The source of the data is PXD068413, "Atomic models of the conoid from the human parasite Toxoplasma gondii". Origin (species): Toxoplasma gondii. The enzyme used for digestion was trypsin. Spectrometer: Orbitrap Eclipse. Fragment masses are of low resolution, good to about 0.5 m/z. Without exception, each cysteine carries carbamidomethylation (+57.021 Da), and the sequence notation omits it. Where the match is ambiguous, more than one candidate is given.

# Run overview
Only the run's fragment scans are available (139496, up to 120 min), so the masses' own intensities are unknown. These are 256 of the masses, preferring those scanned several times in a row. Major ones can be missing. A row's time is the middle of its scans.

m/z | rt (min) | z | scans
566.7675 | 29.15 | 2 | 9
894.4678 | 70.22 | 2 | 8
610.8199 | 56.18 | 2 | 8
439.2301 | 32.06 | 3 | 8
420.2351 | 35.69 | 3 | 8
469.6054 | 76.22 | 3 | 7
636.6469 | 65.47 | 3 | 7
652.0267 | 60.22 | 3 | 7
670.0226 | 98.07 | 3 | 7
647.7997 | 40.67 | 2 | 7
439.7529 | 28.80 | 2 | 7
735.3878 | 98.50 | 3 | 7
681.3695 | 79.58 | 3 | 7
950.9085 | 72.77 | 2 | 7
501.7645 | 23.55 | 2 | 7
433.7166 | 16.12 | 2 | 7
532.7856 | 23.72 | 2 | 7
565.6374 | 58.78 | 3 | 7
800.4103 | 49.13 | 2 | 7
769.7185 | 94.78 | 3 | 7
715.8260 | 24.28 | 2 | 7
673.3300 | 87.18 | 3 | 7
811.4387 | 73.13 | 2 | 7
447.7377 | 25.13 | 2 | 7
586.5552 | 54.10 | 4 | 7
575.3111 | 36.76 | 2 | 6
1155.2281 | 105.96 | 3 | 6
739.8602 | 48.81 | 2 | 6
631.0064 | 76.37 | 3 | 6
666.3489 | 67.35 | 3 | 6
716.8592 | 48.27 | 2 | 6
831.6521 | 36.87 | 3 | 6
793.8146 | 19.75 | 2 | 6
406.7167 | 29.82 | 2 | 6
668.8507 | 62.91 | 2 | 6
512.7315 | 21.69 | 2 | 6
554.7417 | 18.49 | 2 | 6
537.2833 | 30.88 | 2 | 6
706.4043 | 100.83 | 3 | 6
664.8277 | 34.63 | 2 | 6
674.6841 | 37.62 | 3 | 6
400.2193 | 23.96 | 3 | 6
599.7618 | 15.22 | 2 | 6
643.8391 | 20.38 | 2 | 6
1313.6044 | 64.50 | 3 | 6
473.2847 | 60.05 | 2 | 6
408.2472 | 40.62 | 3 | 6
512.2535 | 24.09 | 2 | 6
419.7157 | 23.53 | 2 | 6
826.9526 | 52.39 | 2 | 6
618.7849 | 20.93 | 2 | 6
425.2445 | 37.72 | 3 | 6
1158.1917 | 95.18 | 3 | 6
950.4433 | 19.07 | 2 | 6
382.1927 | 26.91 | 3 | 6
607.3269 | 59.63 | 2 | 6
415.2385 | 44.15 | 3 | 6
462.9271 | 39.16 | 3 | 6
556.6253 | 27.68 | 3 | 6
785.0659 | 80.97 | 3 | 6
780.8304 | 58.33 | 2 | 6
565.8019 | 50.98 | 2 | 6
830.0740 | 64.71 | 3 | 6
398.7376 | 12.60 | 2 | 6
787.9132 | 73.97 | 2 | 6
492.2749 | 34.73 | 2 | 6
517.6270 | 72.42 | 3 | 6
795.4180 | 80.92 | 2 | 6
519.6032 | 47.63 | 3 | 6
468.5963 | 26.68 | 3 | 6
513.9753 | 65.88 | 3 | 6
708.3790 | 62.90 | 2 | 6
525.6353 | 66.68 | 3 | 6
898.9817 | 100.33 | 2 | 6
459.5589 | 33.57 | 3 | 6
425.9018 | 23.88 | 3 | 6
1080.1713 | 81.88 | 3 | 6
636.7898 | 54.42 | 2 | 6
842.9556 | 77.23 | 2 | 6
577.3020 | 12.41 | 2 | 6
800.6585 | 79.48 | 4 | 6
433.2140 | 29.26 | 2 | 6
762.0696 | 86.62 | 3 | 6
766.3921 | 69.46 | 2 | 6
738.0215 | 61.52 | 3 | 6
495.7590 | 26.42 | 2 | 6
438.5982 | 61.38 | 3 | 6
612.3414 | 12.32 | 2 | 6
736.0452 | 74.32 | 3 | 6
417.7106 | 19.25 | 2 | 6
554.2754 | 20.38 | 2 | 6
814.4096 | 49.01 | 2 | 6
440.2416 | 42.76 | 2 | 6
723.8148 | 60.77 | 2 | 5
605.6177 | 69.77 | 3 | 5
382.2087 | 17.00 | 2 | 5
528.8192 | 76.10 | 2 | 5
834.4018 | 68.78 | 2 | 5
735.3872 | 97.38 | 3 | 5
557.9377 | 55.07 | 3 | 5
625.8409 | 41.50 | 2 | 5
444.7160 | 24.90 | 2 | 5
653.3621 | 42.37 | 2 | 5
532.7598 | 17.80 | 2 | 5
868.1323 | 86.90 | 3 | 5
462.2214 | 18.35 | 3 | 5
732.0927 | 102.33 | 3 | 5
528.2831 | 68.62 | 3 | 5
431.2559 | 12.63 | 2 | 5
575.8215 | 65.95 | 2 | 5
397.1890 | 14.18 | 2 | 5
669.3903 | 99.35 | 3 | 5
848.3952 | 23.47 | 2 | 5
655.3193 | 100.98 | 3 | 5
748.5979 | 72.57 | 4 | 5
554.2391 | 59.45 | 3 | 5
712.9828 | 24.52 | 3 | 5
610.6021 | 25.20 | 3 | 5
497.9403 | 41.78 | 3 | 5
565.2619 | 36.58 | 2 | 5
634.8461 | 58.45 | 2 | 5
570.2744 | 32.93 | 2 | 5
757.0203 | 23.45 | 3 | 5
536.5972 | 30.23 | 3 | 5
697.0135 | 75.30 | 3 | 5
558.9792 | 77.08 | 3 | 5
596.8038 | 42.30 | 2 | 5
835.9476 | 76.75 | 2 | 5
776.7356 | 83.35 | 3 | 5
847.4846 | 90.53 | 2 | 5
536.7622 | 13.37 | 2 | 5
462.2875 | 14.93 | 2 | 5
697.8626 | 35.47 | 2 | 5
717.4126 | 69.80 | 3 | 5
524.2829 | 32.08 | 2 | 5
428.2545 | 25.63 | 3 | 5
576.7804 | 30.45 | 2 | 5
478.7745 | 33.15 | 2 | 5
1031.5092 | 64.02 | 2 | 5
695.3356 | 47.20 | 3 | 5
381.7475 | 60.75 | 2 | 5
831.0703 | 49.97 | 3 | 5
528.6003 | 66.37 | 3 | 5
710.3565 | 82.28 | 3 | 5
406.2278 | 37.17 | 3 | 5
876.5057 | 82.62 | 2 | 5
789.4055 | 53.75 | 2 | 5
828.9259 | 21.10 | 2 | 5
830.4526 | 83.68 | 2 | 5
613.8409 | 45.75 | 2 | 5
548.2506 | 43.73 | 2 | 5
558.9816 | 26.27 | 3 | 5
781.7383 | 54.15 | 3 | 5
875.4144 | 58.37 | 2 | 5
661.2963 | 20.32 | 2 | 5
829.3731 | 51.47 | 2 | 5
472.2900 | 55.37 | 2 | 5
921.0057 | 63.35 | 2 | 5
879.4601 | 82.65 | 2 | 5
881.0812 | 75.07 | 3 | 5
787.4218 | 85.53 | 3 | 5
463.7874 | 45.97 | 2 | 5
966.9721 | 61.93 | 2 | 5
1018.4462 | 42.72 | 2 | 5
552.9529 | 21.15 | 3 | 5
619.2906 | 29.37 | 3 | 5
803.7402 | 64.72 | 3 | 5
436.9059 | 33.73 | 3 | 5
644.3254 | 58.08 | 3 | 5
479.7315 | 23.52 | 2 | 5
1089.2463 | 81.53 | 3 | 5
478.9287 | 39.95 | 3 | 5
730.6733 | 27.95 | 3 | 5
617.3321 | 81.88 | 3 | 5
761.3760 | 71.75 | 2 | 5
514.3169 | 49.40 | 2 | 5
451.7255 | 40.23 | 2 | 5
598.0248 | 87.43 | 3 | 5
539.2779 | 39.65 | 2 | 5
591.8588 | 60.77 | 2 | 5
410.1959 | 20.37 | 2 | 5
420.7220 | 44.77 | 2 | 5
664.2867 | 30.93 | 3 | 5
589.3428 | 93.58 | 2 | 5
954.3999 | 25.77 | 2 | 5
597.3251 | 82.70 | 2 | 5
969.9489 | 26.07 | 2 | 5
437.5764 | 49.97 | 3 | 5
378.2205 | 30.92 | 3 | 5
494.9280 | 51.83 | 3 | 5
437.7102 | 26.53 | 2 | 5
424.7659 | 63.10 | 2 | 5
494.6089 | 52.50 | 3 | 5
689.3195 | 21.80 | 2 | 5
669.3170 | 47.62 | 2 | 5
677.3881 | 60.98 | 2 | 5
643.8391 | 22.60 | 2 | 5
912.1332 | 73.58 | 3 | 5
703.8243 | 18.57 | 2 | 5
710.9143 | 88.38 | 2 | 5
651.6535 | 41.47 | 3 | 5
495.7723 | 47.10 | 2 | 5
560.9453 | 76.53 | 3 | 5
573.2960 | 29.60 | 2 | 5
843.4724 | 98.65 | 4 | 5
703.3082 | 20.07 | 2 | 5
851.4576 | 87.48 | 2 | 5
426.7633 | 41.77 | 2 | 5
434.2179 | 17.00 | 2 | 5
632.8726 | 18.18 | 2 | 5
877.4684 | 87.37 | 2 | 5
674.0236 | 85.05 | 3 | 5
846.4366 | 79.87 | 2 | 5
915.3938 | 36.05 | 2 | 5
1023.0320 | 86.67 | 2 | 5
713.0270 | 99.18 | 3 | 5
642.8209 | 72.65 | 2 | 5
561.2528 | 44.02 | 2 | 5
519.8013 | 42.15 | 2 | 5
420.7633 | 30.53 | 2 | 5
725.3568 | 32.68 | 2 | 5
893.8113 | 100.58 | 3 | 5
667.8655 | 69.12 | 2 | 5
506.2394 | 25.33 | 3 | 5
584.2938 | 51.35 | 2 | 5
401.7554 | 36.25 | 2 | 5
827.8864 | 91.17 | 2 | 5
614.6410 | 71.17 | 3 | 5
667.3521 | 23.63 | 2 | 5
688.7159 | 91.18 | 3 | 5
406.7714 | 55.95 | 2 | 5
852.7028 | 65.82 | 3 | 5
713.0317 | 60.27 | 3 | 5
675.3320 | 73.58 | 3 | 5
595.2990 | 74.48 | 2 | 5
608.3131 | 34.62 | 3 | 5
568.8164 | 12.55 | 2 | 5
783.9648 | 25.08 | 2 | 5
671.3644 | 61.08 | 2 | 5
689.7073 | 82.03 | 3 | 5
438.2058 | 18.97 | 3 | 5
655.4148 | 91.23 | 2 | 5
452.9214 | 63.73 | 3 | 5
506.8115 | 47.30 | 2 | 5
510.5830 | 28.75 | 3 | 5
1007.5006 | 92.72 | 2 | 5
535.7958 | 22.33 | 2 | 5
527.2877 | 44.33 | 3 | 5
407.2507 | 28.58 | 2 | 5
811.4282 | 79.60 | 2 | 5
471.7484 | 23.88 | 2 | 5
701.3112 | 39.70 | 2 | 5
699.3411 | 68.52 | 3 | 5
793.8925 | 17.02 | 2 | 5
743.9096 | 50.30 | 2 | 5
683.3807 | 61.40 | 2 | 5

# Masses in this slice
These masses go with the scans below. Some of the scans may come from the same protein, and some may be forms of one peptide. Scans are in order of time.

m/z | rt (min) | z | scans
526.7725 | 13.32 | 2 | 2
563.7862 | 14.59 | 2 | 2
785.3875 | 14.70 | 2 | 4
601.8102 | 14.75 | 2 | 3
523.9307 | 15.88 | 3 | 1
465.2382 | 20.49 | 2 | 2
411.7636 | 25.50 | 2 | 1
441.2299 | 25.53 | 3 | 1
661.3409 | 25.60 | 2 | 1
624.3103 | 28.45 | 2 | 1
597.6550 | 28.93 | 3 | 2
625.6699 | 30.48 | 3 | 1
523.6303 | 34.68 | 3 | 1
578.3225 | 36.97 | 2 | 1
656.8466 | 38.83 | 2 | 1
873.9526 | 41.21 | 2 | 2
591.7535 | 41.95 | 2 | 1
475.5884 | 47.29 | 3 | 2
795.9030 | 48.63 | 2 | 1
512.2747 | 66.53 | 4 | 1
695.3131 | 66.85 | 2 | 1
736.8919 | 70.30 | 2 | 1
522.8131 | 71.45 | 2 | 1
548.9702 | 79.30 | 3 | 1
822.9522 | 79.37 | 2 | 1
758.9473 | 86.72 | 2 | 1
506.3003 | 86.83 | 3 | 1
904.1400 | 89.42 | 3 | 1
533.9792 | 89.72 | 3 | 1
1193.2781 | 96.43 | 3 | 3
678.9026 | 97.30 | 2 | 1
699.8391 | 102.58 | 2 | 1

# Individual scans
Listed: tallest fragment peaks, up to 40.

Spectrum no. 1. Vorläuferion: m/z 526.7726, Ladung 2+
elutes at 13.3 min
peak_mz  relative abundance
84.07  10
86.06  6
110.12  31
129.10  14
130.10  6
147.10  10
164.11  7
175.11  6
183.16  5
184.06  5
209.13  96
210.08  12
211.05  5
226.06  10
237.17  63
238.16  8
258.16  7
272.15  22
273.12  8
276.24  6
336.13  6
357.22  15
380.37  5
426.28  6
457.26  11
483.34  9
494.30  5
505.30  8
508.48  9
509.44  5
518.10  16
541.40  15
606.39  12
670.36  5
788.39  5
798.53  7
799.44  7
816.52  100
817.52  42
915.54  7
Peaks accounted for: 816.52 -> y7, 209.13 -> a2, 237.17 -> b2, 817.52 -> y7+i, 518.10 -> p-H2O²⁺, 129.10 -> y1-H2O, 606.39 -> y5, 147.10 -> y1, 505.30 -> y4, 915.54 -> y8, 798.53 -> y7-H2O, 258.16 -> y2-H2O, 276.24 -> y2, 86.06 -> imm(L/I)
Proposed peptides:
1. HVPLTNDEK 99%
Source protein: DNA-directed RNA polymerase II RPB5 (POLR2E, A0A125YNC1)

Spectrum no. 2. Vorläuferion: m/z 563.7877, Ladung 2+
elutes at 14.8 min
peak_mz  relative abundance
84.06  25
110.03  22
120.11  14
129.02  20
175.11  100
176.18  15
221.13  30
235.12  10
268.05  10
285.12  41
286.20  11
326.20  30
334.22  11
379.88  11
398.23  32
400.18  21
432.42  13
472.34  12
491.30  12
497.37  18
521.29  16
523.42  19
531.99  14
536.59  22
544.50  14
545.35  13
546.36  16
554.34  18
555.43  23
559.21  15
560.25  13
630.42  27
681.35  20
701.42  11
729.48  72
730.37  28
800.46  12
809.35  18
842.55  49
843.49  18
Peaks accounted for: 175.11 -> y1, 729.48 -> y7, 842.55 -> y8, 285.12 -> b2, 398.23 -> b3, 730.37 -> y7+i, 630.42 -> y6, 110.03 -> imm(H), 843.49 -> y8+i, 497.37 -> b4, 559.21 -> y5, 120.11 -> a1, 472.34 -> y4
Proposed peptides:
1. M(ox)HIVASPAER 99%
Source protein: UBA/TS-N domain-containing protein (TGME49_232180, S8F601)

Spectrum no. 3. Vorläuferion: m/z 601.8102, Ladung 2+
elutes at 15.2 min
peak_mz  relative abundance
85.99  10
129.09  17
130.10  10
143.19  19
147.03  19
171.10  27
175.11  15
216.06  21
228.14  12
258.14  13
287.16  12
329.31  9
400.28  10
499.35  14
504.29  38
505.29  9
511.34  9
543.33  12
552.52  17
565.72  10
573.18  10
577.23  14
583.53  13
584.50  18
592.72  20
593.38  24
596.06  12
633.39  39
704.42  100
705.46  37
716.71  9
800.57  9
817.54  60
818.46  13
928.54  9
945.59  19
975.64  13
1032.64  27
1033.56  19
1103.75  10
Peaks accounted for: 704.42 -> y7, 817.54 -> y8, 633.39 -> y6, 504.29 -> y5, 705.46 -> y7+i, 1032.64 -> y10, 171.10 -> b2, 592.72 -> p-H2O²⁺, 945.59 -> y9, 143.19 -> a2, 1033.56 -> y10+i, 552.52 -> y11²⁺ or b6-H2O, 175.11 -> y1, 499.35 -> b5, 258.14 -> b3, 818.46 -> y8+i, 1103.75 -> y11, 85.99 -> imm(L/I), 928.54 -> y9-NH3, 505.29 -> y5+i
Proposed peptides:
1. VASQLAEGSQGR 99%
Source protein: UBA/TS-N domain-containing protein (TGME49_232180, S8F601)

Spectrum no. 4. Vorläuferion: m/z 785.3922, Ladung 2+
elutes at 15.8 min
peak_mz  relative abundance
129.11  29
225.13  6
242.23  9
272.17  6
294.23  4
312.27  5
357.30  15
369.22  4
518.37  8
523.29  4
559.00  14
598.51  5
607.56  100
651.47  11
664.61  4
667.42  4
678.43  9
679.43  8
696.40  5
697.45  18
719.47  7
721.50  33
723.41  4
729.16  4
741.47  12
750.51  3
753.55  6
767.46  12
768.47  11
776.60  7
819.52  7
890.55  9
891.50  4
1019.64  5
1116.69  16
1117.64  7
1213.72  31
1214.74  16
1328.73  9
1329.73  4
Peaks accounted for: 607.56 -> y13²⁺, 1213.72 -> y13, 129.11 -> y1-H2O, 1214.74 -> y13+i, 1116.69 -> y12, 357.30 -> b3, 559.00 -> y12²⁺, 242.23 -> b2, 890.55 -> y10, 1328.73 -> y14, 518.37 -> y6, 1117.64 -> y12+i, 819.52 -> y9, 776.60 -> p-H2O²⁺, 225.13 -> b2-NH3, 598.51 -> y13-H2O²⁺, 1019.64 -> y11, 723.41 -> a7, 1329.73 -> y14+i, 729.16 -> y15²⁺, 891.50 -> y10+i, 523.29 -> a5
Proposed peptides:
1. LKDPPEAGEDAGATAK 99%
Source protein: Ribosomal protein l7/l12 c-terminal domain-containing protein (TGME49_251950, S8ESH2)

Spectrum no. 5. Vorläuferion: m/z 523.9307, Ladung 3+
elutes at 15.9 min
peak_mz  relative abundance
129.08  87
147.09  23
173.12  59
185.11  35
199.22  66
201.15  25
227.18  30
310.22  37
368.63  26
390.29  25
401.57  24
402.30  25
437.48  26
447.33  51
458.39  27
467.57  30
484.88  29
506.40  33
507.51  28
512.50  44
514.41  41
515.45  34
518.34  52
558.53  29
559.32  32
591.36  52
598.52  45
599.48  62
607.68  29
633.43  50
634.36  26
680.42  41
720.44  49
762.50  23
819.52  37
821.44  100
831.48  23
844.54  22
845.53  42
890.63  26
The same neutral mass as scan 4, at another charge and at about the same time. Recurring here: that scan's y6, y9, y10 and y13²⁺.
Peaks accounted for: 129.08 -> y1-H2O, 518.34 -> y6, 447.33 -> y5, 633.43 -> y7, 680.42 -> b6, 819.52 -> y9, 607.68 -> y13²⁺, 890.63 -> y10, 634.36 -> y7+i, 201.15 -> y2-NH3, 390.29 -> y4, 147.09 -> y1, 762.50 -> y8
Proposed peptides:
1. LKDPPEAGEDAGATAK 99%
Source protein: Ribosomal protein l7/l12 c-terminal domain-containing protein (TGME49_251950, S8ESH2)

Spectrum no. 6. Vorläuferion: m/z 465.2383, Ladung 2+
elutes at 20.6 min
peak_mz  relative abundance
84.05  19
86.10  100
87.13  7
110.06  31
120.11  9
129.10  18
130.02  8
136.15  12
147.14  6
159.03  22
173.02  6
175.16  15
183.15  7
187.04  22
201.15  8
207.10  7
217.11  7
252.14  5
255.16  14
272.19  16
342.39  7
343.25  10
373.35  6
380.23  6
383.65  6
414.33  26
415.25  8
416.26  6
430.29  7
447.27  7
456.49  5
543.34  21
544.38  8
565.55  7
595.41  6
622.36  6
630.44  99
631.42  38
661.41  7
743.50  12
Peaks accounted for: 86.10 -> imm(L/I), 630.44 -> y6, 631.42 -> y6+i, 414.33 -> y4, 187.04 -> b2, 159.03 -> a2, 543.34 -> y5, 272.19 -> y2 or a3, 175.16 -> y1, 255.16 -> y2-NH3, 743.50 -> y7, 343.25 -> y3, 544.38 -> y5+i, 415.25 -> y4+i
Proposed peptides:
1. DAISEAAPR 99%
Source protein: DNA-directed RNA polymerase II RPB5 (POLR2E, A0A125YNC1)

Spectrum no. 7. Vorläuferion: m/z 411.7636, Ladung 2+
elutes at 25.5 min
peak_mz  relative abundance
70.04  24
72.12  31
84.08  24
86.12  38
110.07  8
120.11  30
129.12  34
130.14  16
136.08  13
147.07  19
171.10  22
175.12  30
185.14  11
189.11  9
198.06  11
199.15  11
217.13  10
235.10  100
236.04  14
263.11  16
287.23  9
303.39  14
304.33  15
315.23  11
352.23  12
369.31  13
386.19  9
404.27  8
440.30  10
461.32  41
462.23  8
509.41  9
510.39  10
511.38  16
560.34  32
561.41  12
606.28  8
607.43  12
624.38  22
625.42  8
Peaks accounted for: 86.12 -> imm(L/I), 175.12 -> y1, 70.04 -> imm(P), 171.10 -> a2, 624.38 -> y6, 511.38 -> y5, 369.31 -> y3, 607.43 -> y6-NH3, 352.23 -> y3-NH3, 440.30 -> y4, 625.42 -> y6+i
Proposed peptides:
1. VVLAAPPR 95%
Source protein: UBA/TS-N domain-containing protein (TGME49_232180, S8F601)

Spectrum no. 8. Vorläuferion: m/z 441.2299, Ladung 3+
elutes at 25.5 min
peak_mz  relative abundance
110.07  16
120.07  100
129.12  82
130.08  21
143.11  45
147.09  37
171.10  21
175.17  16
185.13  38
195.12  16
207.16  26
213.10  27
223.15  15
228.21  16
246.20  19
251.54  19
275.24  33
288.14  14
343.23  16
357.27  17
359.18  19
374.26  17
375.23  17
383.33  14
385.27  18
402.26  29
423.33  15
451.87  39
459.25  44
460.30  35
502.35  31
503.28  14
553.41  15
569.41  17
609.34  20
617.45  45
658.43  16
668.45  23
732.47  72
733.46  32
Peaks accounted for: 120.07 -> imm(F), 129.12 -> y1-H2O, 732.47 -> y7, 617.45 -> y6, 459.25 -> b5-H2O, 451.87 -> y9²⁺, 147.09 -> y1, 275.24 -> y2, 733.46 -> y7+i, 502.35 -> y5, 374.26 -> y3, 357.27 -> y3-NH3, 223.15 -> y4²⁺, 423.33 -> y8²⁺, 503.28 -> y5+i
Proposed peptides:
1. QGSFGLDDGAVKK 99%
Source protein: fructose-bisphosphatase (TGME49_205380, A0A125YRB2)

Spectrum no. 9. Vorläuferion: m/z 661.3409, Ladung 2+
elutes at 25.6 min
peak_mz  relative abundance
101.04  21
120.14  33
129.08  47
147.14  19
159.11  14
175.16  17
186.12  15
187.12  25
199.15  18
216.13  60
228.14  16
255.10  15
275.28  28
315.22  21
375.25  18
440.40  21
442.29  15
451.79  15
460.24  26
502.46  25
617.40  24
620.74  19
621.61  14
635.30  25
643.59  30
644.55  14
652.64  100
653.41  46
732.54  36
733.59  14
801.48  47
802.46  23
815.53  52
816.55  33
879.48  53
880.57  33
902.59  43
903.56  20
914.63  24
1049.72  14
Same neutral mass as scan 8, at another charge and at about the same time. The peaks in common include scan 8's y1, y2, y5, y6, y7 and y9²⁺.
Peaks accounted for: 652.64 -> p-H2O²⁺, 902.59 -> y9, 732.54 -> y7, 120.14 -> imm(F), 275.28 -> y2, 460.24 -> b5-NH3, 502.46 -> y5, 617.40 -> y6, 101.04 -> a1, 903.56 -> y9+i, 147.14 -> y1, 186.12 -> b2, 451.79 -> y9²⁺, 255.10 -> b3-H2O, 733.59 -> y7+i, 1049.72 -> y10
Proposed peptides:
1. QGSFGLDDGAVKK 99%
Source protein: fructose-bisphosphatase (TGME49_205380, A0A125YRB2)

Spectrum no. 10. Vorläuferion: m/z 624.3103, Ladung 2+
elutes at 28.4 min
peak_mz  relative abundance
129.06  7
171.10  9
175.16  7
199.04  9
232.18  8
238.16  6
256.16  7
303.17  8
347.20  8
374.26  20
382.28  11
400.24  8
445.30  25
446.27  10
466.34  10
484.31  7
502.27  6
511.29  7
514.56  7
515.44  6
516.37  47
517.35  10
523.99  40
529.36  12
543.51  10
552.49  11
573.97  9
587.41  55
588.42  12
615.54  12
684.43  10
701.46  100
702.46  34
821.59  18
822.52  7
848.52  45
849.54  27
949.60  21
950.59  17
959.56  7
Peaks accounted for: 701.46 -> y8, 587.41 -> y7, 516.37 -> y6, 848.52 -> y9, 523.99 -> y11²⁺, 702.46 -> y8+i, 849.54 -> y9+i, 445.30 -> y5, 949.60 -> y10, 374.26 -> y4, 529.36 -> b6-H2O, 588.42 -> y7+i, 615.54 -> p-H2O²⁺, 382.28 -> b5-H2O, 552.49 -> y12²⁺, 543.51 -> y12-H2O²⁺, 466.34 -> y10-H2O²⁺, 517.35 -> y6+i, 684.43 -> y8-NH3, 446.27 -> y5+i, 232.18 -> y2, 303.17 -> y3, 400.24 -> b5, 175.16 -> y1
Proposed peptides:
1. SGGPTFNAAAAAGR 99%
Source protein: Ribosomal protein l7/l12 c-terminal domain-containing protein (TGME49_251950, S8ESH2)

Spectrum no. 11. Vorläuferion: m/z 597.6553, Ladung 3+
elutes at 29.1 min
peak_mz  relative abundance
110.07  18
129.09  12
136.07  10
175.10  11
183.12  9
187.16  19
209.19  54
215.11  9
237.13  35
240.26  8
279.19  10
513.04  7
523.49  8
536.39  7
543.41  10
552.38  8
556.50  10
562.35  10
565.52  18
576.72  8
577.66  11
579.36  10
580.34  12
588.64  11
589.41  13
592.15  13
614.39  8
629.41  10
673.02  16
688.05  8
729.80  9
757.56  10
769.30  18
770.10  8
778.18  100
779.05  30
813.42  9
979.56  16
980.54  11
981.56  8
Peaks accounted for: 778.18 -> y13²⁺, 209.19 -> a2, 237.13 -> b2, 565.52 -> y9²⁺, 110.07 -> imm(H), 673.02 -> y11²⁺, 175.10 -> y1, 757.56 -> y6, 629.41 -> y5, 556.50 -> y9-H2O²⁺, 729.80 -> y12²⁺, 552.38 -> y14³⁺, 513.04 -> y13-H2O³⁺
Proposed peptides:
1. HVPLTNDEKQNLLNR 99%
Source protein: DNA-directed RNA polymerase II RPB5 (POLR2E, A0A125YNC1)

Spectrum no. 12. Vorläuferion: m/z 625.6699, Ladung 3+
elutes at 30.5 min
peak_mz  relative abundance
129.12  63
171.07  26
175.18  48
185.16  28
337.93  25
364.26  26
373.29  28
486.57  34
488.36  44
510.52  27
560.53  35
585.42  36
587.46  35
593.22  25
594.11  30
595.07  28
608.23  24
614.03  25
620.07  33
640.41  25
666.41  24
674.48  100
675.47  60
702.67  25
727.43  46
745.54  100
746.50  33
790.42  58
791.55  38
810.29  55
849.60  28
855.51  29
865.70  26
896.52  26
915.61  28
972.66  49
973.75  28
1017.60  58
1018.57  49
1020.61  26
Peaks accounted for: 745.54 -> y7, 674.48 -> y6, 129.12 -> b2²⁺, 790.42 -> b7, 1017.60 -> b10, 810.29 -> y16²⁺, 972.66 -> y10, 175.18 -> y1, 488.36 -> y4, 791.55 -> b7+i, 587.46 -> y5, 746.50 -> y7+i, 620.07 -> p-H2O³⁺, 915.61 -> y9, 373.29 -> y7²⁺, 973.75 -> y10+i, 337.93 -> y6²⁺
Proposed peptides:
1. KQTTSEDIGGLASVANKR 99%
Source protein: fructose-bisphosphatase (TGME49_205380, A0A125YRB2)

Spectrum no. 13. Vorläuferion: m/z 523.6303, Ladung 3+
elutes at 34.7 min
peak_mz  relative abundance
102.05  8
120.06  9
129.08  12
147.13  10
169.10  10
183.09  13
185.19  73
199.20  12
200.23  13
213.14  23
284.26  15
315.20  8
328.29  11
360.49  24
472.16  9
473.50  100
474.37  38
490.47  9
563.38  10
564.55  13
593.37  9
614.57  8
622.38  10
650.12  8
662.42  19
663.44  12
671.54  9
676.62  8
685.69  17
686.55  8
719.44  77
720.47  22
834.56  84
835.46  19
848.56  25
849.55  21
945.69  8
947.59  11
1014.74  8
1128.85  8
Peaks accounted for: 685.69 -> y13²⁺, 200.23 -> b2, 183.09 -> b2-NH3, 129.08 -> y1-H2O, 147.13 -> y1, 472.16 -> y8²⁺, 650.12 -> y12²⁺, 1014.74 -> y9, 1128.85 -> y10, 315.20 -> y8³⁺, 676.62 -> y13-H2O²⁺, 614.57 -> y11²⁺
Proposed peptides:
1. AQAAVNAQELNALKK 90%
Source protein: CDP-alcohol phosphatidyltransferase superfamily protein (TGME49_257510, A0A125YG25)

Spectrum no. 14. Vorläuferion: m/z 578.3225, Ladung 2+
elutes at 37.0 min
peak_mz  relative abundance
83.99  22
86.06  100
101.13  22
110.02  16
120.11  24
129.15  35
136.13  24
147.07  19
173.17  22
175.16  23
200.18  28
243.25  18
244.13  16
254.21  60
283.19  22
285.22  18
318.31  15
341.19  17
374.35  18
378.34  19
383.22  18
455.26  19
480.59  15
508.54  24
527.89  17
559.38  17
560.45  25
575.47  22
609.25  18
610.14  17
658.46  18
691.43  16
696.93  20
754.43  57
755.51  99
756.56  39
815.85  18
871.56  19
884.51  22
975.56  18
Peaks accounted for: 86.06 -> imm(L/I), 755.51 -> y8, 254.21 -> b3-H2O, 756.56 -> y8+i, 129.15 -> y1-H2O, 884.51 -> y9, 147.07 -> y1, 378.34 -> y8²⁺, 243.25 -> y2-H2O, 658.46 -> y7, 383.22 -> b4-H2O, 559.38 -> y6, 318.31 -> y3
Proposed peptides:
1. ASIEPVGALGNK 99%
Source protein: Phosphatidylinositol N-acetylglucosaminyltransferase subunit H conserved domain-containing protein (TGME49_239748, S8GG22)

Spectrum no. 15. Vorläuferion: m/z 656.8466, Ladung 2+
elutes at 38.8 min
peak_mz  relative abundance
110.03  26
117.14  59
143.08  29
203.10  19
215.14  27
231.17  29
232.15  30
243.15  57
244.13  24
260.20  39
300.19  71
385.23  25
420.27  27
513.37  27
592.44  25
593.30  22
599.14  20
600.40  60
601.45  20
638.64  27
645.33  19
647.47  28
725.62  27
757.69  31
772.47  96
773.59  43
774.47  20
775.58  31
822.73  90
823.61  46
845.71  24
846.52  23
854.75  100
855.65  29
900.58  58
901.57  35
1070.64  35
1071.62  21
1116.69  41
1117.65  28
Peaks accounted for: 772.47 -> y8, 300.19 -> b3, 600.40 -> y6, 900.58 -> y9, 243.15 -> b2, 773.59 -> y8+i, 1070.64 -> y11, 901.57 -> y9+i, 215.14 -> a2, 513.37 -> y5, 385.23 -> a4, 1071.62 -> y11+i, 601.45 -> y6+i
Proposed peptides:
1. LEGLQGDSPVAAR 99%
Source protein: CDP-alcohol phosphatidyltransferase superfamily protein (TGME49_257510, A0A125YG25)

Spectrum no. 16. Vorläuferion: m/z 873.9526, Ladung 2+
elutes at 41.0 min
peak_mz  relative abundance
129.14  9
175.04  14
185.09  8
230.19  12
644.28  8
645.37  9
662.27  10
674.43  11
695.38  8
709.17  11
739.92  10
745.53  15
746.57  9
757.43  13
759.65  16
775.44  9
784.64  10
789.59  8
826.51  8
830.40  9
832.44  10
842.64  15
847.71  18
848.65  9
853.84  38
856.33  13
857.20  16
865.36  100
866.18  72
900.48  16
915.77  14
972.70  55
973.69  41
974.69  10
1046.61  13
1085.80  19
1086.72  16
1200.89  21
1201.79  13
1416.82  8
Relative to scan 12, this peptide measures about 128.10 Da lighter. Shared peaks include scan 12's y1, y6, y7, y9 and y10. Shifted by that mass: that scan's b7 to 662.27 (b6 here).
Peaks accounted for: 865.36 -> p-H2O²⁺, 972.70 -> y10, 973.69 -> y10+i, 1200.89 -> y12, 1085.80 -> y11, 759.65 -> y15²⁺, 1086.72 -> y11+i, 745.53 -> y7, 915.77 -> y9, 175.04 -> y1, 1201.79 -> y12+i, 757.43 -> b7-H2O, 230.19 -> b2, 674.43 -> y6, 709.17 -> y14²⁺, 662.27 -> b6, 832.44 -> b8, 645.37 -> b6-NH3, 746.57 -> y7+i, 775.44 -> b7, 644.28 -> b6-H2O
Proposed peptides:
1. QTTSEDIGGLASVANKR 99%
Source protein: fructose-bisphosphatase (TGME49_205380, A0A125YRB2)

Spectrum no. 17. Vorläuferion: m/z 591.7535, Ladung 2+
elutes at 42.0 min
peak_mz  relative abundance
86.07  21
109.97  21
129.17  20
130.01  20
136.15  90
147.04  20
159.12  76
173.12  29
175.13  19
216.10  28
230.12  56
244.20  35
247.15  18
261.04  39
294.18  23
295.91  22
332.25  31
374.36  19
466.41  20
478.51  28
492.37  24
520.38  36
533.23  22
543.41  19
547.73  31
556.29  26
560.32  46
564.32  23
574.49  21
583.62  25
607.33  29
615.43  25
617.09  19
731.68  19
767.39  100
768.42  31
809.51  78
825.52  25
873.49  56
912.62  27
Peaks accounted for: 767.39 -> y6, 159.12 -> imm(W), 230.12 -> b3, 261.04 -> y2, 244.20 -> y2-NH3, 768.42 -> y6+i, 332.25 -> y3, 607.33 -> y5, 173.12 -> b2, 129.17 -> y1-H2O, 147.04 -> y1
Proposed peptides:
1. DGGWCFQANK 99%
Source protein: fructose-bisphosphatase (TGME49_205380, A0A125YRB2)

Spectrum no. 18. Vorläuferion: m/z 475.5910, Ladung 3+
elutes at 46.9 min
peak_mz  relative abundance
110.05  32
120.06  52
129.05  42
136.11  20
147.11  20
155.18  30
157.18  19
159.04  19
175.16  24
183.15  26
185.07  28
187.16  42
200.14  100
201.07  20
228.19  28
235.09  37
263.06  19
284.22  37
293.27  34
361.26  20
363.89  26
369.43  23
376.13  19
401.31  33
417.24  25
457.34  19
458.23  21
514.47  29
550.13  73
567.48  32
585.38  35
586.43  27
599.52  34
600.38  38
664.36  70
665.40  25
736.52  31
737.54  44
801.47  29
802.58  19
Peaks accounted for: 200.14 -> a2, 550.13 -> y10²⁺, 664.36 -> y6, 284.22 -> y5²⁺, 599.52 -> y11²⁺, 401.31 -> y7²⁺, 567.48 -> y5, 110.05 -> imm(H), 514.47 -> y9²⁺, 801.47 -> y7, 228.19 -> b2, 665.40 -> y6+i, 147.11 -> y1, 802.58 -> y7+i
Proposed peptides:
1. NLVALIHPM(ox)DGTK 99%
Source protein: fructose-bisphosphatase (TGME49_205380, A0A125YRB2)

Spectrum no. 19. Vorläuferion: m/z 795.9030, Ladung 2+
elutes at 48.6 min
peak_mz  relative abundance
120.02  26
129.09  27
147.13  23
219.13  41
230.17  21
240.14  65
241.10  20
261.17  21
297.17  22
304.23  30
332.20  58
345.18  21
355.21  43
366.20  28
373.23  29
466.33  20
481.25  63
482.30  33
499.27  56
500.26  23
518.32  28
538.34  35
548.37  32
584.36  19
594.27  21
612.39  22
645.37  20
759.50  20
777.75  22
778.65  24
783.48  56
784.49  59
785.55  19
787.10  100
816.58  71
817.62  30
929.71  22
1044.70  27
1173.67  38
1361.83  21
Compared with scan 16, the neutral mass is about 156.10 Da lighter. Shared peaks include scan 16's b2. Moved by the same mass: scan 16's y6 to 518.32 (y5 here), y9 to 759.50 (y8 here), y10 to 816.58 (y9 here), y11 to 929.71 (y10 here), y12 to 1044.70 (y11 here).
Peaks accounted for: 787.10 -> p-H2O²⁺, 816.58 -> y9, 332.20 -> y3, 1173.67 -> y12, 817.62 -> y9+i, 518.32 -> y5, 129.09 -> y1-H2O, 1044.70 -> y11, 147.13 -> y1, 929.71 -> y10, 261.17 -> y2, 1361.83 -> y14, 230.17 -> b2, 759.50 -> y8, 645.37 -> b6-NH3
Proposed peptides:
1. QTTSEDIGGLASVANK 99%
Source protein: fructose-bisphosphatase (TGME49_205380, A0A125YRB2)

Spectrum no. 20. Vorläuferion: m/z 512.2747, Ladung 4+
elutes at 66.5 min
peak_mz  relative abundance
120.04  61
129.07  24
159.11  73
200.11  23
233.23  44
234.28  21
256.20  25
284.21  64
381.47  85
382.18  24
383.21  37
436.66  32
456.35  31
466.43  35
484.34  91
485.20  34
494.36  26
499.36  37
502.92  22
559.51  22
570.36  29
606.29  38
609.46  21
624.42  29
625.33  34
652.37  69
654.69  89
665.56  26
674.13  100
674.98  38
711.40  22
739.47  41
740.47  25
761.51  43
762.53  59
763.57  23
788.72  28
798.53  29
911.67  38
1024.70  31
Peaks accounted for: 484.34 -> b4, 654.69 -> y11²⁺, 159.11 -> imm(W), 652.37 -> b6, 284.21 -> y2, 739.47 -> b7, 911.67 -> y8, 606.29 -> y10²⁺, 383.21 -> b3, 499.36 -> y4, 485.20 -> b4+i, 625.33 -> b11²⁺, 436.66 -> y11³⁺, 1024.70 -> y9, 456.35 -> y8²⁺ or a4, 798.53 -> y7, 624.42 -> a6, 570.36 -> y5, 740.47 -> b7+i, 559.51 -> b10-H2O²⁺, 502.92 -> b9-H2O²⁺, 711.40 -> a7
Proposed peptides:
1. RPETPASPWLLDLASQHK 99%
Source protein: UBA/TS-N domain-containing protein (TGME49_232180, S8F601)

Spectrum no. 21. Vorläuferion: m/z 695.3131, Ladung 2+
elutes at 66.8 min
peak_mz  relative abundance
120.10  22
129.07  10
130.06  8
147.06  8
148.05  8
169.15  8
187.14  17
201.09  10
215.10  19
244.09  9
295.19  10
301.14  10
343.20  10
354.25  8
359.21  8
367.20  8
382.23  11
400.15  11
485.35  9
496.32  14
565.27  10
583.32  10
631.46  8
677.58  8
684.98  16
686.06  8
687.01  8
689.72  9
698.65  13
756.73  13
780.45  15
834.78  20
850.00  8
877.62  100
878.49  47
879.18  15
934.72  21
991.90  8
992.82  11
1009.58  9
Peaks accounted for: 877.62 -> y8, 878.49 -> y8+i, 120.10 -> imm(F), 780.45 -> y7, 496.32 -> b5-NH3, 382.23 -> y3 or b4-H2O, 400.15 -> b4, 295.19 -> y2, 301.14 -> b3, 485.35 -> a5, 244.09 -> b2, 148.05 -> y1
Proposed peptides:
1. ENGVLPPGDESFE 99%
Source protein: Uncharacterized protein (TGME49_248660, A0A125YPQ2)

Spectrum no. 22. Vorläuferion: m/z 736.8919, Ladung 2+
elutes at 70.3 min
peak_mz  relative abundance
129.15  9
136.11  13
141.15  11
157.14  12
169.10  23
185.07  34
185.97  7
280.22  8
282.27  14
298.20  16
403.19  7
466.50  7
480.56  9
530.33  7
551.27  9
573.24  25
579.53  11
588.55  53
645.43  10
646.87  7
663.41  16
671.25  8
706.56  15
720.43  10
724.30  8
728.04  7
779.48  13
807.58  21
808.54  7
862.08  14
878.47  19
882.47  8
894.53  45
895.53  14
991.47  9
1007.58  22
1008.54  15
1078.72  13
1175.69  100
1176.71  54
Peaks accounted for: 1175.69 -> y11, 1176.71 -> y11+i, 588.55 -> y11²⁺, 894.53 -> y8, 185.07 -> b2, 573.24 -> y5, 1007.58 -> y9, 807.58 -> y7, 298.20 -> b3, 1008.54 -> y9+i, 895.53 -> y8+i, 1078.72 -> y10, 157.14 -> a2 or y1-H2O, 579.53 -> b6, 720.43 -> y6, 551.27 -> a6, 882.47 -> b9-H2O, 280.22 -> b3-H2O, 728.04 -> p-H2O²⁺, 466.50 -> b5, 808.54 -> y7+i
Proposed peptides:
1. SPIPALSSFPTAER 99%
Source protein: UBA/TS-N domain-containing protein (TGME49_232180, S8F601)

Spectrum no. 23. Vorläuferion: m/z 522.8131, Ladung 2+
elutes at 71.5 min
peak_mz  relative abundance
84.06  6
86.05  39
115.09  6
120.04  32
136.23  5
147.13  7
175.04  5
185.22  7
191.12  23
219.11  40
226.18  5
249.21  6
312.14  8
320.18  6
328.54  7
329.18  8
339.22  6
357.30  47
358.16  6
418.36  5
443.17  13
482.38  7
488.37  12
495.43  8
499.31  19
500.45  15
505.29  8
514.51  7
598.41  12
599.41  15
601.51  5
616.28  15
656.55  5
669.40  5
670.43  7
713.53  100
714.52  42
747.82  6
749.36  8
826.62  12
Peaks accounted for: -
Proposed peptides: no reliable match

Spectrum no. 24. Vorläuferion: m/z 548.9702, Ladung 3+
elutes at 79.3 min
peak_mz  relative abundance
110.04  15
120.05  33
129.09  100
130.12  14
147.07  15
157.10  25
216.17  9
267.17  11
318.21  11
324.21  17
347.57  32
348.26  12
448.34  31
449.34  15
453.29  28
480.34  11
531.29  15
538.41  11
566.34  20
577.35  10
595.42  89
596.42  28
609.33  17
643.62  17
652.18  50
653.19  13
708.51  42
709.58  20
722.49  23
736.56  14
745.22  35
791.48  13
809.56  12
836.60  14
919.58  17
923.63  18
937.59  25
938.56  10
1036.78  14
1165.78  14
Peaks accounted for: 129.09 -> a2 or y1-H2O, 595.42 -> y5, 652.18 -> y11²⁺, 708.51 -> y6, 745.22 -> y13²⁺, 120.05 -> imm(F), 448.34 -> y4, 596.42 -> y5+i, 453.29 -> y8-H2O²⁺, 157.10 -> b2, 937.59 -> b9, 722.49 -> b7, 709.58 -> y6+i, 923.63 -> y8, 609.33 -> b6, 919.58 -> b9-H2O, 147.07 -> y1, 110.04 -> imm(H), 1036.78 -> y9, 1165.78 -> y10, 836.60 -> y7, 791.48 -> b8-H2O, 809.56 -> b8, 480.34 -> b5, 577.35 -> y5-H2O, 938.56 -> b9+i, 216.17 -> a3
Proposed peptides:
1. GVSVHEISQIFTSIK 99%
Source protein: fructose-bisphosphatase (TGME49_205380, A0A125YRB2)

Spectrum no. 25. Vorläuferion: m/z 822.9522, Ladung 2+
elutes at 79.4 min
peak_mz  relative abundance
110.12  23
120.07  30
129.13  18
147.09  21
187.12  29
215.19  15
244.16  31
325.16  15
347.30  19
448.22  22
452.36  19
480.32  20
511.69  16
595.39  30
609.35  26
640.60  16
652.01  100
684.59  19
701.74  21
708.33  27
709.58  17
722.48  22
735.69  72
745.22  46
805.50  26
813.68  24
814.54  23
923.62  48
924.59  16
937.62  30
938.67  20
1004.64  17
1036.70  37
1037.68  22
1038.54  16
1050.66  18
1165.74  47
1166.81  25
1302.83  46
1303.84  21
The same neutral mass as scan 24, at another charge and at about the same time. Recurring here: scan 24's y1, y4, y5, y8, y9, y10, y11²⁺ and y13²⁺.
Peaks accounted for: 652.01 -> y11²⁺, 923.62 -> y8, 1165.74 -> y10, 1302.83 -> y11, 745.22 -> y13²⁺, 1036.70 -> y9, 244.16 -> b3, 595.39 -> y5, 120.07 -> imm(F), 937.62 -> b9, 609.35 -> b6, 1166.81 -> y10+i, 110.12 -> imm(H), 448.22 -> y4, 1037.68 -> y9+i, 722.48 -> b7, 147.09 -> y1, 701.74 -> y12²⁺, 1303.84 -> y11+i, 938.67 -> b9+i, 480.32 -> b5, 452.36 -> a5, 347.30 -> y3, 129.13 -> a2 or y1-H2O, 1050.66 -> b10, 924.59 -> y8+i, 325.16 -> b4-H2O
Proposed peptides:
1. GVSVHEISQIFTSIK 99%
Source protein: fructose-bisphosphatase (TGME49_205380, A0A125YRB2)

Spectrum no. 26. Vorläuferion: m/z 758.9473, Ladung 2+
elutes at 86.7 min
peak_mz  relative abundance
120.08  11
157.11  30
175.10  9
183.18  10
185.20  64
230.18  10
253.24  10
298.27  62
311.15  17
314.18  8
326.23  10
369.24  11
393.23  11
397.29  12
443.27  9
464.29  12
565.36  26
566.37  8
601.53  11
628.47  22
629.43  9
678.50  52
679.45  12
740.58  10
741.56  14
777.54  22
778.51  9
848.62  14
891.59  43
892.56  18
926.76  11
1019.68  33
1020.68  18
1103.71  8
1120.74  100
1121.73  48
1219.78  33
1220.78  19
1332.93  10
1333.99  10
Peaks accounted for: 1120.74 -> y10, 185.20 -> b2, 298.27 -> b3, 678.50 -> y6, 1121.73 -> y10+i, 891.59 -> y8, 1219.78 -> y11, 1019.68 -> y9, 157.11 -> a2 or y1-H2O, 565.36 -> y5, 777.54 -> y7, 1220.78 -> y11+i, 892.56 -> y8+i, 1020.68 -> y9+i, 679.45 -> y6+i, 464.29 -> y4, 397.29 -> b4, 120.08 -> imm(F), 601.53 -> y11-H2O²⁺, 393.23 -> y3, 740.58 -> b7, 1333.99 -> y12+i, 1332.93 -> y12, 175.10 -> y1, 778.51 -> y7+i, 1103.71 -> y10-NH3, 566.37 -> y5+i
Proposed peptides:
1. AILVTQNVLTAFAR 99%
Source protein: DNA-directed RNA polymerase II RPB5 (POLR2E, A0A125YNC1)

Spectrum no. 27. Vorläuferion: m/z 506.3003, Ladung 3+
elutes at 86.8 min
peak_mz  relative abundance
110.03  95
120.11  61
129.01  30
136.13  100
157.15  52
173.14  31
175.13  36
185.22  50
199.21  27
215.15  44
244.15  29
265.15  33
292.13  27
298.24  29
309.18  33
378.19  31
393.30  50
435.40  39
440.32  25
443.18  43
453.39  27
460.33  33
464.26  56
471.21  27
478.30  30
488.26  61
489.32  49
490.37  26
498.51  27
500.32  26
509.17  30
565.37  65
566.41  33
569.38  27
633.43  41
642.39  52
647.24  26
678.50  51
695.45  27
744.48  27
Same neutral mass as scan 26, at another charge and at about the same time. The peaks in common include scan 26's b2, b3, y1, y3, y4, y5 and y6.
Peaks accounted for: 565.37 -> y5, 120.11 -> imm(F), 464.26 -> y4, 157.15 -> a2 or y1-H2O, 678.50 -> y6, 393.30 -> y3, 185.22 -> b2, 175.13 -> y1, 566.41 -> y5+i, 298.24 -> b3, 199.21 -> b4²⁺, 498.51 -> b5, 500.32 -> p-H2O³⁺
Proposed peptides:
1. AILVTQNVLTAFAR 99%
Source protein: DNA-directed RNA polymerase II RPB5 (POLR2E, A0A125YNC1)

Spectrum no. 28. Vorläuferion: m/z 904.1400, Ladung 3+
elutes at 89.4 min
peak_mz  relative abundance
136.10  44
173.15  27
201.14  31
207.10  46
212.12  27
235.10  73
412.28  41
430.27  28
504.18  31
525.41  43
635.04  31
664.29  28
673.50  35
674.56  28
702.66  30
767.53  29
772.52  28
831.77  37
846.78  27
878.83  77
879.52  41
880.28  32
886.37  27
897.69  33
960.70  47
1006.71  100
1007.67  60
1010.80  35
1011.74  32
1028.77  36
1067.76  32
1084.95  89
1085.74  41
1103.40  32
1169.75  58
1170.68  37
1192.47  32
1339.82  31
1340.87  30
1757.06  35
Peaks accounted for: 1006.71 -> y9, 1084.95 -> y19²⁺, 1007.67 -> y9+i, 1169.75 -> y10, 136.10 -> imm(Y), 525.41 -> b5-H2O, 412.28 -> b4-H2O, 1170.68 -> y10+i, 673.50 -> y6, 1339.82 -> y12, 201.14 -> b2, 504.18 -> y9²⁺, 635.04 -> y11²⁺, 1340.87 -> y12+i, 767.53 -> b7-H2O, 772.52 -> y7, 430.27 -> b4, 173.15 -> a2
Proposed peptides:
1. SLQTIIEDQTELAVYPHVGEALQR 90%
Source protein: UBA/TS-N domain-containing protein (TGME49_232180, S8F601)

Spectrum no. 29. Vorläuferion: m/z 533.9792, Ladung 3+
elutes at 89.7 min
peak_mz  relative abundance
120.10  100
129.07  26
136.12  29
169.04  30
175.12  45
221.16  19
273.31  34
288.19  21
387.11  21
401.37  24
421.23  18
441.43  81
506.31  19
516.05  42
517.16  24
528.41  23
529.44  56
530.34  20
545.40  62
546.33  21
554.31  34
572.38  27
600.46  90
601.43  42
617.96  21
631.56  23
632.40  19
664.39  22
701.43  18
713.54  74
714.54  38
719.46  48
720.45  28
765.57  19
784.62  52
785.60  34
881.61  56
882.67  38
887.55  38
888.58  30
Peaks accounted for: 120.10 -> imm(F), 600.46 -> y5, 441.43 -> y8²⁺, 713.54 -> y6, 529.44 -> y4, 881.61 -> y8, 784.62 -> y7, 719.46 -> b7, 175.12 -> y1, 601.43 -> y5+i, 887.55 -> b9, 714.54 -> y6+i, 882.67 -> y8+i, 785.60 -> y7+i, 720.45 -> b7+i, 572.38 -> b6, 401.37 -> y3, 288.19 -> y2, 530.34 -> y4+i, 701.43 -> b7-H2O
Proposed peptides:
1. DKAGVTFPALAQLLR 99%
Source protein: UBA/TS-N domain-containing protein (TGME49_232180, S8F601)

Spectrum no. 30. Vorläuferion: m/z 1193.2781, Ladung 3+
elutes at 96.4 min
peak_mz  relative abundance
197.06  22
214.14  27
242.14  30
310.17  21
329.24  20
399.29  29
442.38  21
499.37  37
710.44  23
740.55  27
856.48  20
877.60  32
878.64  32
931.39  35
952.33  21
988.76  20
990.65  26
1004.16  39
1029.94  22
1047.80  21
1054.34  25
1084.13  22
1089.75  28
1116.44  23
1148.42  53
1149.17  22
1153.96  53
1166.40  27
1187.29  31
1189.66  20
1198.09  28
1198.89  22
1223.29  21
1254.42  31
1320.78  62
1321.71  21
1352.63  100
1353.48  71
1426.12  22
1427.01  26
Peaks accounted for: -
Proposed peptides: no confident match

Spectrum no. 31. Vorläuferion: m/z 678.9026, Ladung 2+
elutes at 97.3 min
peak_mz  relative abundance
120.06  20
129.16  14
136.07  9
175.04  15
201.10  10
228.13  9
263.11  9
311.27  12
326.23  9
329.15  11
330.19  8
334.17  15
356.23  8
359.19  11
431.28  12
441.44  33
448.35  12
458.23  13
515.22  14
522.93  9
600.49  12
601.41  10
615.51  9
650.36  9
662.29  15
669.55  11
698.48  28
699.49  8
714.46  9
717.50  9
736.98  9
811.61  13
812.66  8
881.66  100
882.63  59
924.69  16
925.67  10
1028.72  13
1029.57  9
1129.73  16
Against scan 29, the neutral mass is about 243.13 Da lighter. Shared peaks include scan 29's y5, y8 and y8²⁺. Moved by the same mass: that scan's b6 to 329.15 (b4 here).
Peaks accounted for: 881.66 -> y8, 882.63 -> y8+i, 441.44 -> y8²⁺, 120.06 -> imm(F), 1129.73 -> y10, 129.16 -> b2, 1028.72 -> y9, 458.23 -> b5-H2O, 448.35 -> a5, 600.49 -> y5, 311.27 -> b4-H2O, 329.15 -> b4, 1029.57 -> y9+i, 228.13 -> b3
Proposed peptides:
1. AGVTFPALAQLLR 99%
Source protein: UBA/TS-N domain-containing protein (TGME49_232180, S8F601)

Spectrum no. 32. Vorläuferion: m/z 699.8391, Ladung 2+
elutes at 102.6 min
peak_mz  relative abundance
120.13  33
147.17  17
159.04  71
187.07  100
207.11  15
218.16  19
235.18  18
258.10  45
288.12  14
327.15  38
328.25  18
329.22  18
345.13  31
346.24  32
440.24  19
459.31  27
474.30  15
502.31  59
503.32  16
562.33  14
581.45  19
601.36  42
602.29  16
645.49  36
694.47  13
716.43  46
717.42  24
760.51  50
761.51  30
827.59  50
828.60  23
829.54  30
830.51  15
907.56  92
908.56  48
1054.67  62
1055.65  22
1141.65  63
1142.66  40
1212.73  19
Peaks accounted for: 187.07 -> b2, 907.56 -> y7, 1141.65 -> y9, 1054.67 -> y8, 760.51 -> y6, 908.56 -> y7+i, 258.10 -> b3, 1142.66 -> y9+i, 327.15 -> b4-H2O, 645.49 -> y5, 120.13 -> imm(F), 346.24 -> y3, 345.13 -> b4, 761.51 -> y6+i, 459.31 -> y4, 1055.65 -> y8+i, 218.16 -> y2, 1212.73 -> y10, 329.22 -> y3-NH3, 147.17 -> y1, 474.30 -> b5-H2O, 562.33 -> y9-H2O²⁺
Proposed peptides:
1. DAASFFDWLQAK 99%
Source protein: UBA/TS-N domain-containing protein (TGME49_232180, S8F601)

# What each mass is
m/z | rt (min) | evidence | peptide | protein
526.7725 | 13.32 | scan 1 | HVPLTNDEK | POLR2E
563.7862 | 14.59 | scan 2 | M(ox)HIVASPAER | UBA/TS-N domain-containing protein (S8F601)
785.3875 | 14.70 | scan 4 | LKDPPEAGEDAGATAK | Ribosomal protein l7/l12 c-terminal domain-containing protein (S8ESH2)
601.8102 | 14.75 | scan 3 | VASQLAEGSQGR | UBA/TS-N domain-containing protein (S8F601)
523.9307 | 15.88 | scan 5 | LKDPPEAGEDAGATAK | Ribosomal protein l7/l12 c-terminal domain-containing protein (S8ESH2)
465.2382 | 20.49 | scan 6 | DAISEAAPR | POLR2E
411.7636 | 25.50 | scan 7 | VVLAAPPR | UBA/TS-N domain-containing protein (S8F601)
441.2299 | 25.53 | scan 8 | QGSFGLDDGAVKK | fructose-bisphosphatase (A0A125YRB2)
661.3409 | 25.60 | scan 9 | QGSFGLDDGAVKK | fructose-bisphosphatase (A0A125YRB2)
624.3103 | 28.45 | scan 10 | SGGPTFNAAAAAGR | Ribosomal protein l7/l12 c-terminal domain-containing protein (S8ESH2)
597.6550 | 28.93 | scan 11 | HVPLTNDEKQNLLNR | POLR2E
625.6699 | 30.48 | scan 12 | KQTTSEDIGGLASVANKR | fructose-bisphosphatase (A0A125YRB2)
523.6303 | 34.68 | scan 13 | AQAAVNAQELNALKK | CDP-alcohol phosphatidyltransferase superfamily protein (A0A125YG25)
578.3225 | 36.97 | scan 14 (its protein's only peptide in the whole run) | ASIEPVGALGNK | Phosphatidylinositol N-acetylglucosaminyltransferase subunit H conserved domain-containing protein (S8GG22) (rests on one peptide)
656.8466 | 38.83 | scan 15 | LEGLQGDSPVAAR | CDP-alcohol phosphatidyltransferase superfamily protein (A0A125YG25)
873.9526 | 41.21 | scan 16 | QTTSEDIGGLASVANKR | fructose-bisphosphatase (A0A125YRB2)
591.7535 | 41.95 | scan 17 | DGGWCFQANK | fructose-bisphosphatase (A0A125YRB2)
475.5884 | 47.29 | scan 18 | NLVALIHPM(ox)DGTK | fructose-bisphosphatase (A0A125YRB2)
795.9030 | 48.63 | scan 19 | QTTSEDIGGLASVANK | fructose-bisphosphatase (A0A125YRB2)
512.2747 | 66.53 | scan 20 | RPETPASPWLLDLASQHK | UBA/TS-N domain-containing protein (S8F601)
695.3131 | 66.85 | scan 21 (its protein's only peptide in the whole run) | ENGVLPPGDESFE | Uncharacterized protein (A0A125YPQ2) (rests on one peptide)
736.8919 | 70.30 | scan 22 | SPIPALSSFPTAER | UBA/TS-N domain-containing protein (S8F601)
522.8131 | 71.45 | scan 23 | no label | -
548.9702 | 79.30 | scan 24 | GVSVHEISQIFTSIK | fructose-bisphosphatase (A0A125YRB2)
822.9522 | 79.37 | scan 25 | GVSVHEISQIFTSIK | fructose-bisphosphatase (A0A125YRB2)
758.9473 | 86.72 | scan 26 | AILVTQNVLTAFAR | POLR2E
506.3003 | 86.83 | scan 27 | AILVTQNVLTAFAR | POLR2E
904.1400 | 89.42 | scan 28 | SLQTIIEDQTELAVYPHVGEALQR | UBA/TS-N domain-containing protein (S8F601)
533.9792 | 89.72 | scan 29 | DKAGVTFPALAQLLR | UBA/TS-N domain-containing protein (S8F601)
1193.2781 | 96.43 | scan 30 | no label | -
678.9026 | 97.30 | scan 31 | AGVTFPALAQLLR | UBA/TS-N domain-containing protein (S8F601)
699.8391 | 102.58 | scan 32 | DAASFFDWLQAK | UBA/TS-N domain-containing protein (S8F601)

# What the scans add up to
- Scans 1, 6, 11, 26 and 27: 4 peptides of DNA-directed RNA polymerase II RPB5 (POLR2E, A0A125YNC1). These scans cover residues 97-119 and 143-157 of its 205 residues.
- Scans 2, 3, 7, 20, 22, 28, 29, 31 and 32: 9 peptides of UBA/TS-N domain-containing protein (TGME49_232180, S8F601). These scans cover residues 1123-1148, 1209-1220, 1295-1302, 1377-1391, 1491-1508, 1643-1652 and 1728-1751 of its 1874 residues.
- Scans 4, 5 and 10: 2 peptides of Ribosomal protein l7/l12 c-terminal domain-containing protein (TGME49_251950, S8ESH2). These scans cover residues 153-168 and 206-219 of its 354 residues.
- Scans 8, 9, 12, 16, 17, 18, 19, 24 and 25: 7 peptides of fructose-bisphosphatase (TGME49_205380, A0A125YRB2). These scans cover residues 53-67, 80-109, 141-153 and 364-373 of its 388 residues.
- Scans 13 and 15: 2 peptides of CDP-alcohol phosphatidyltransferase superfamily protein (TGME49_257510, A0A125YG25). These scans cover residues 427-439 and 451-465 of its 467 residues.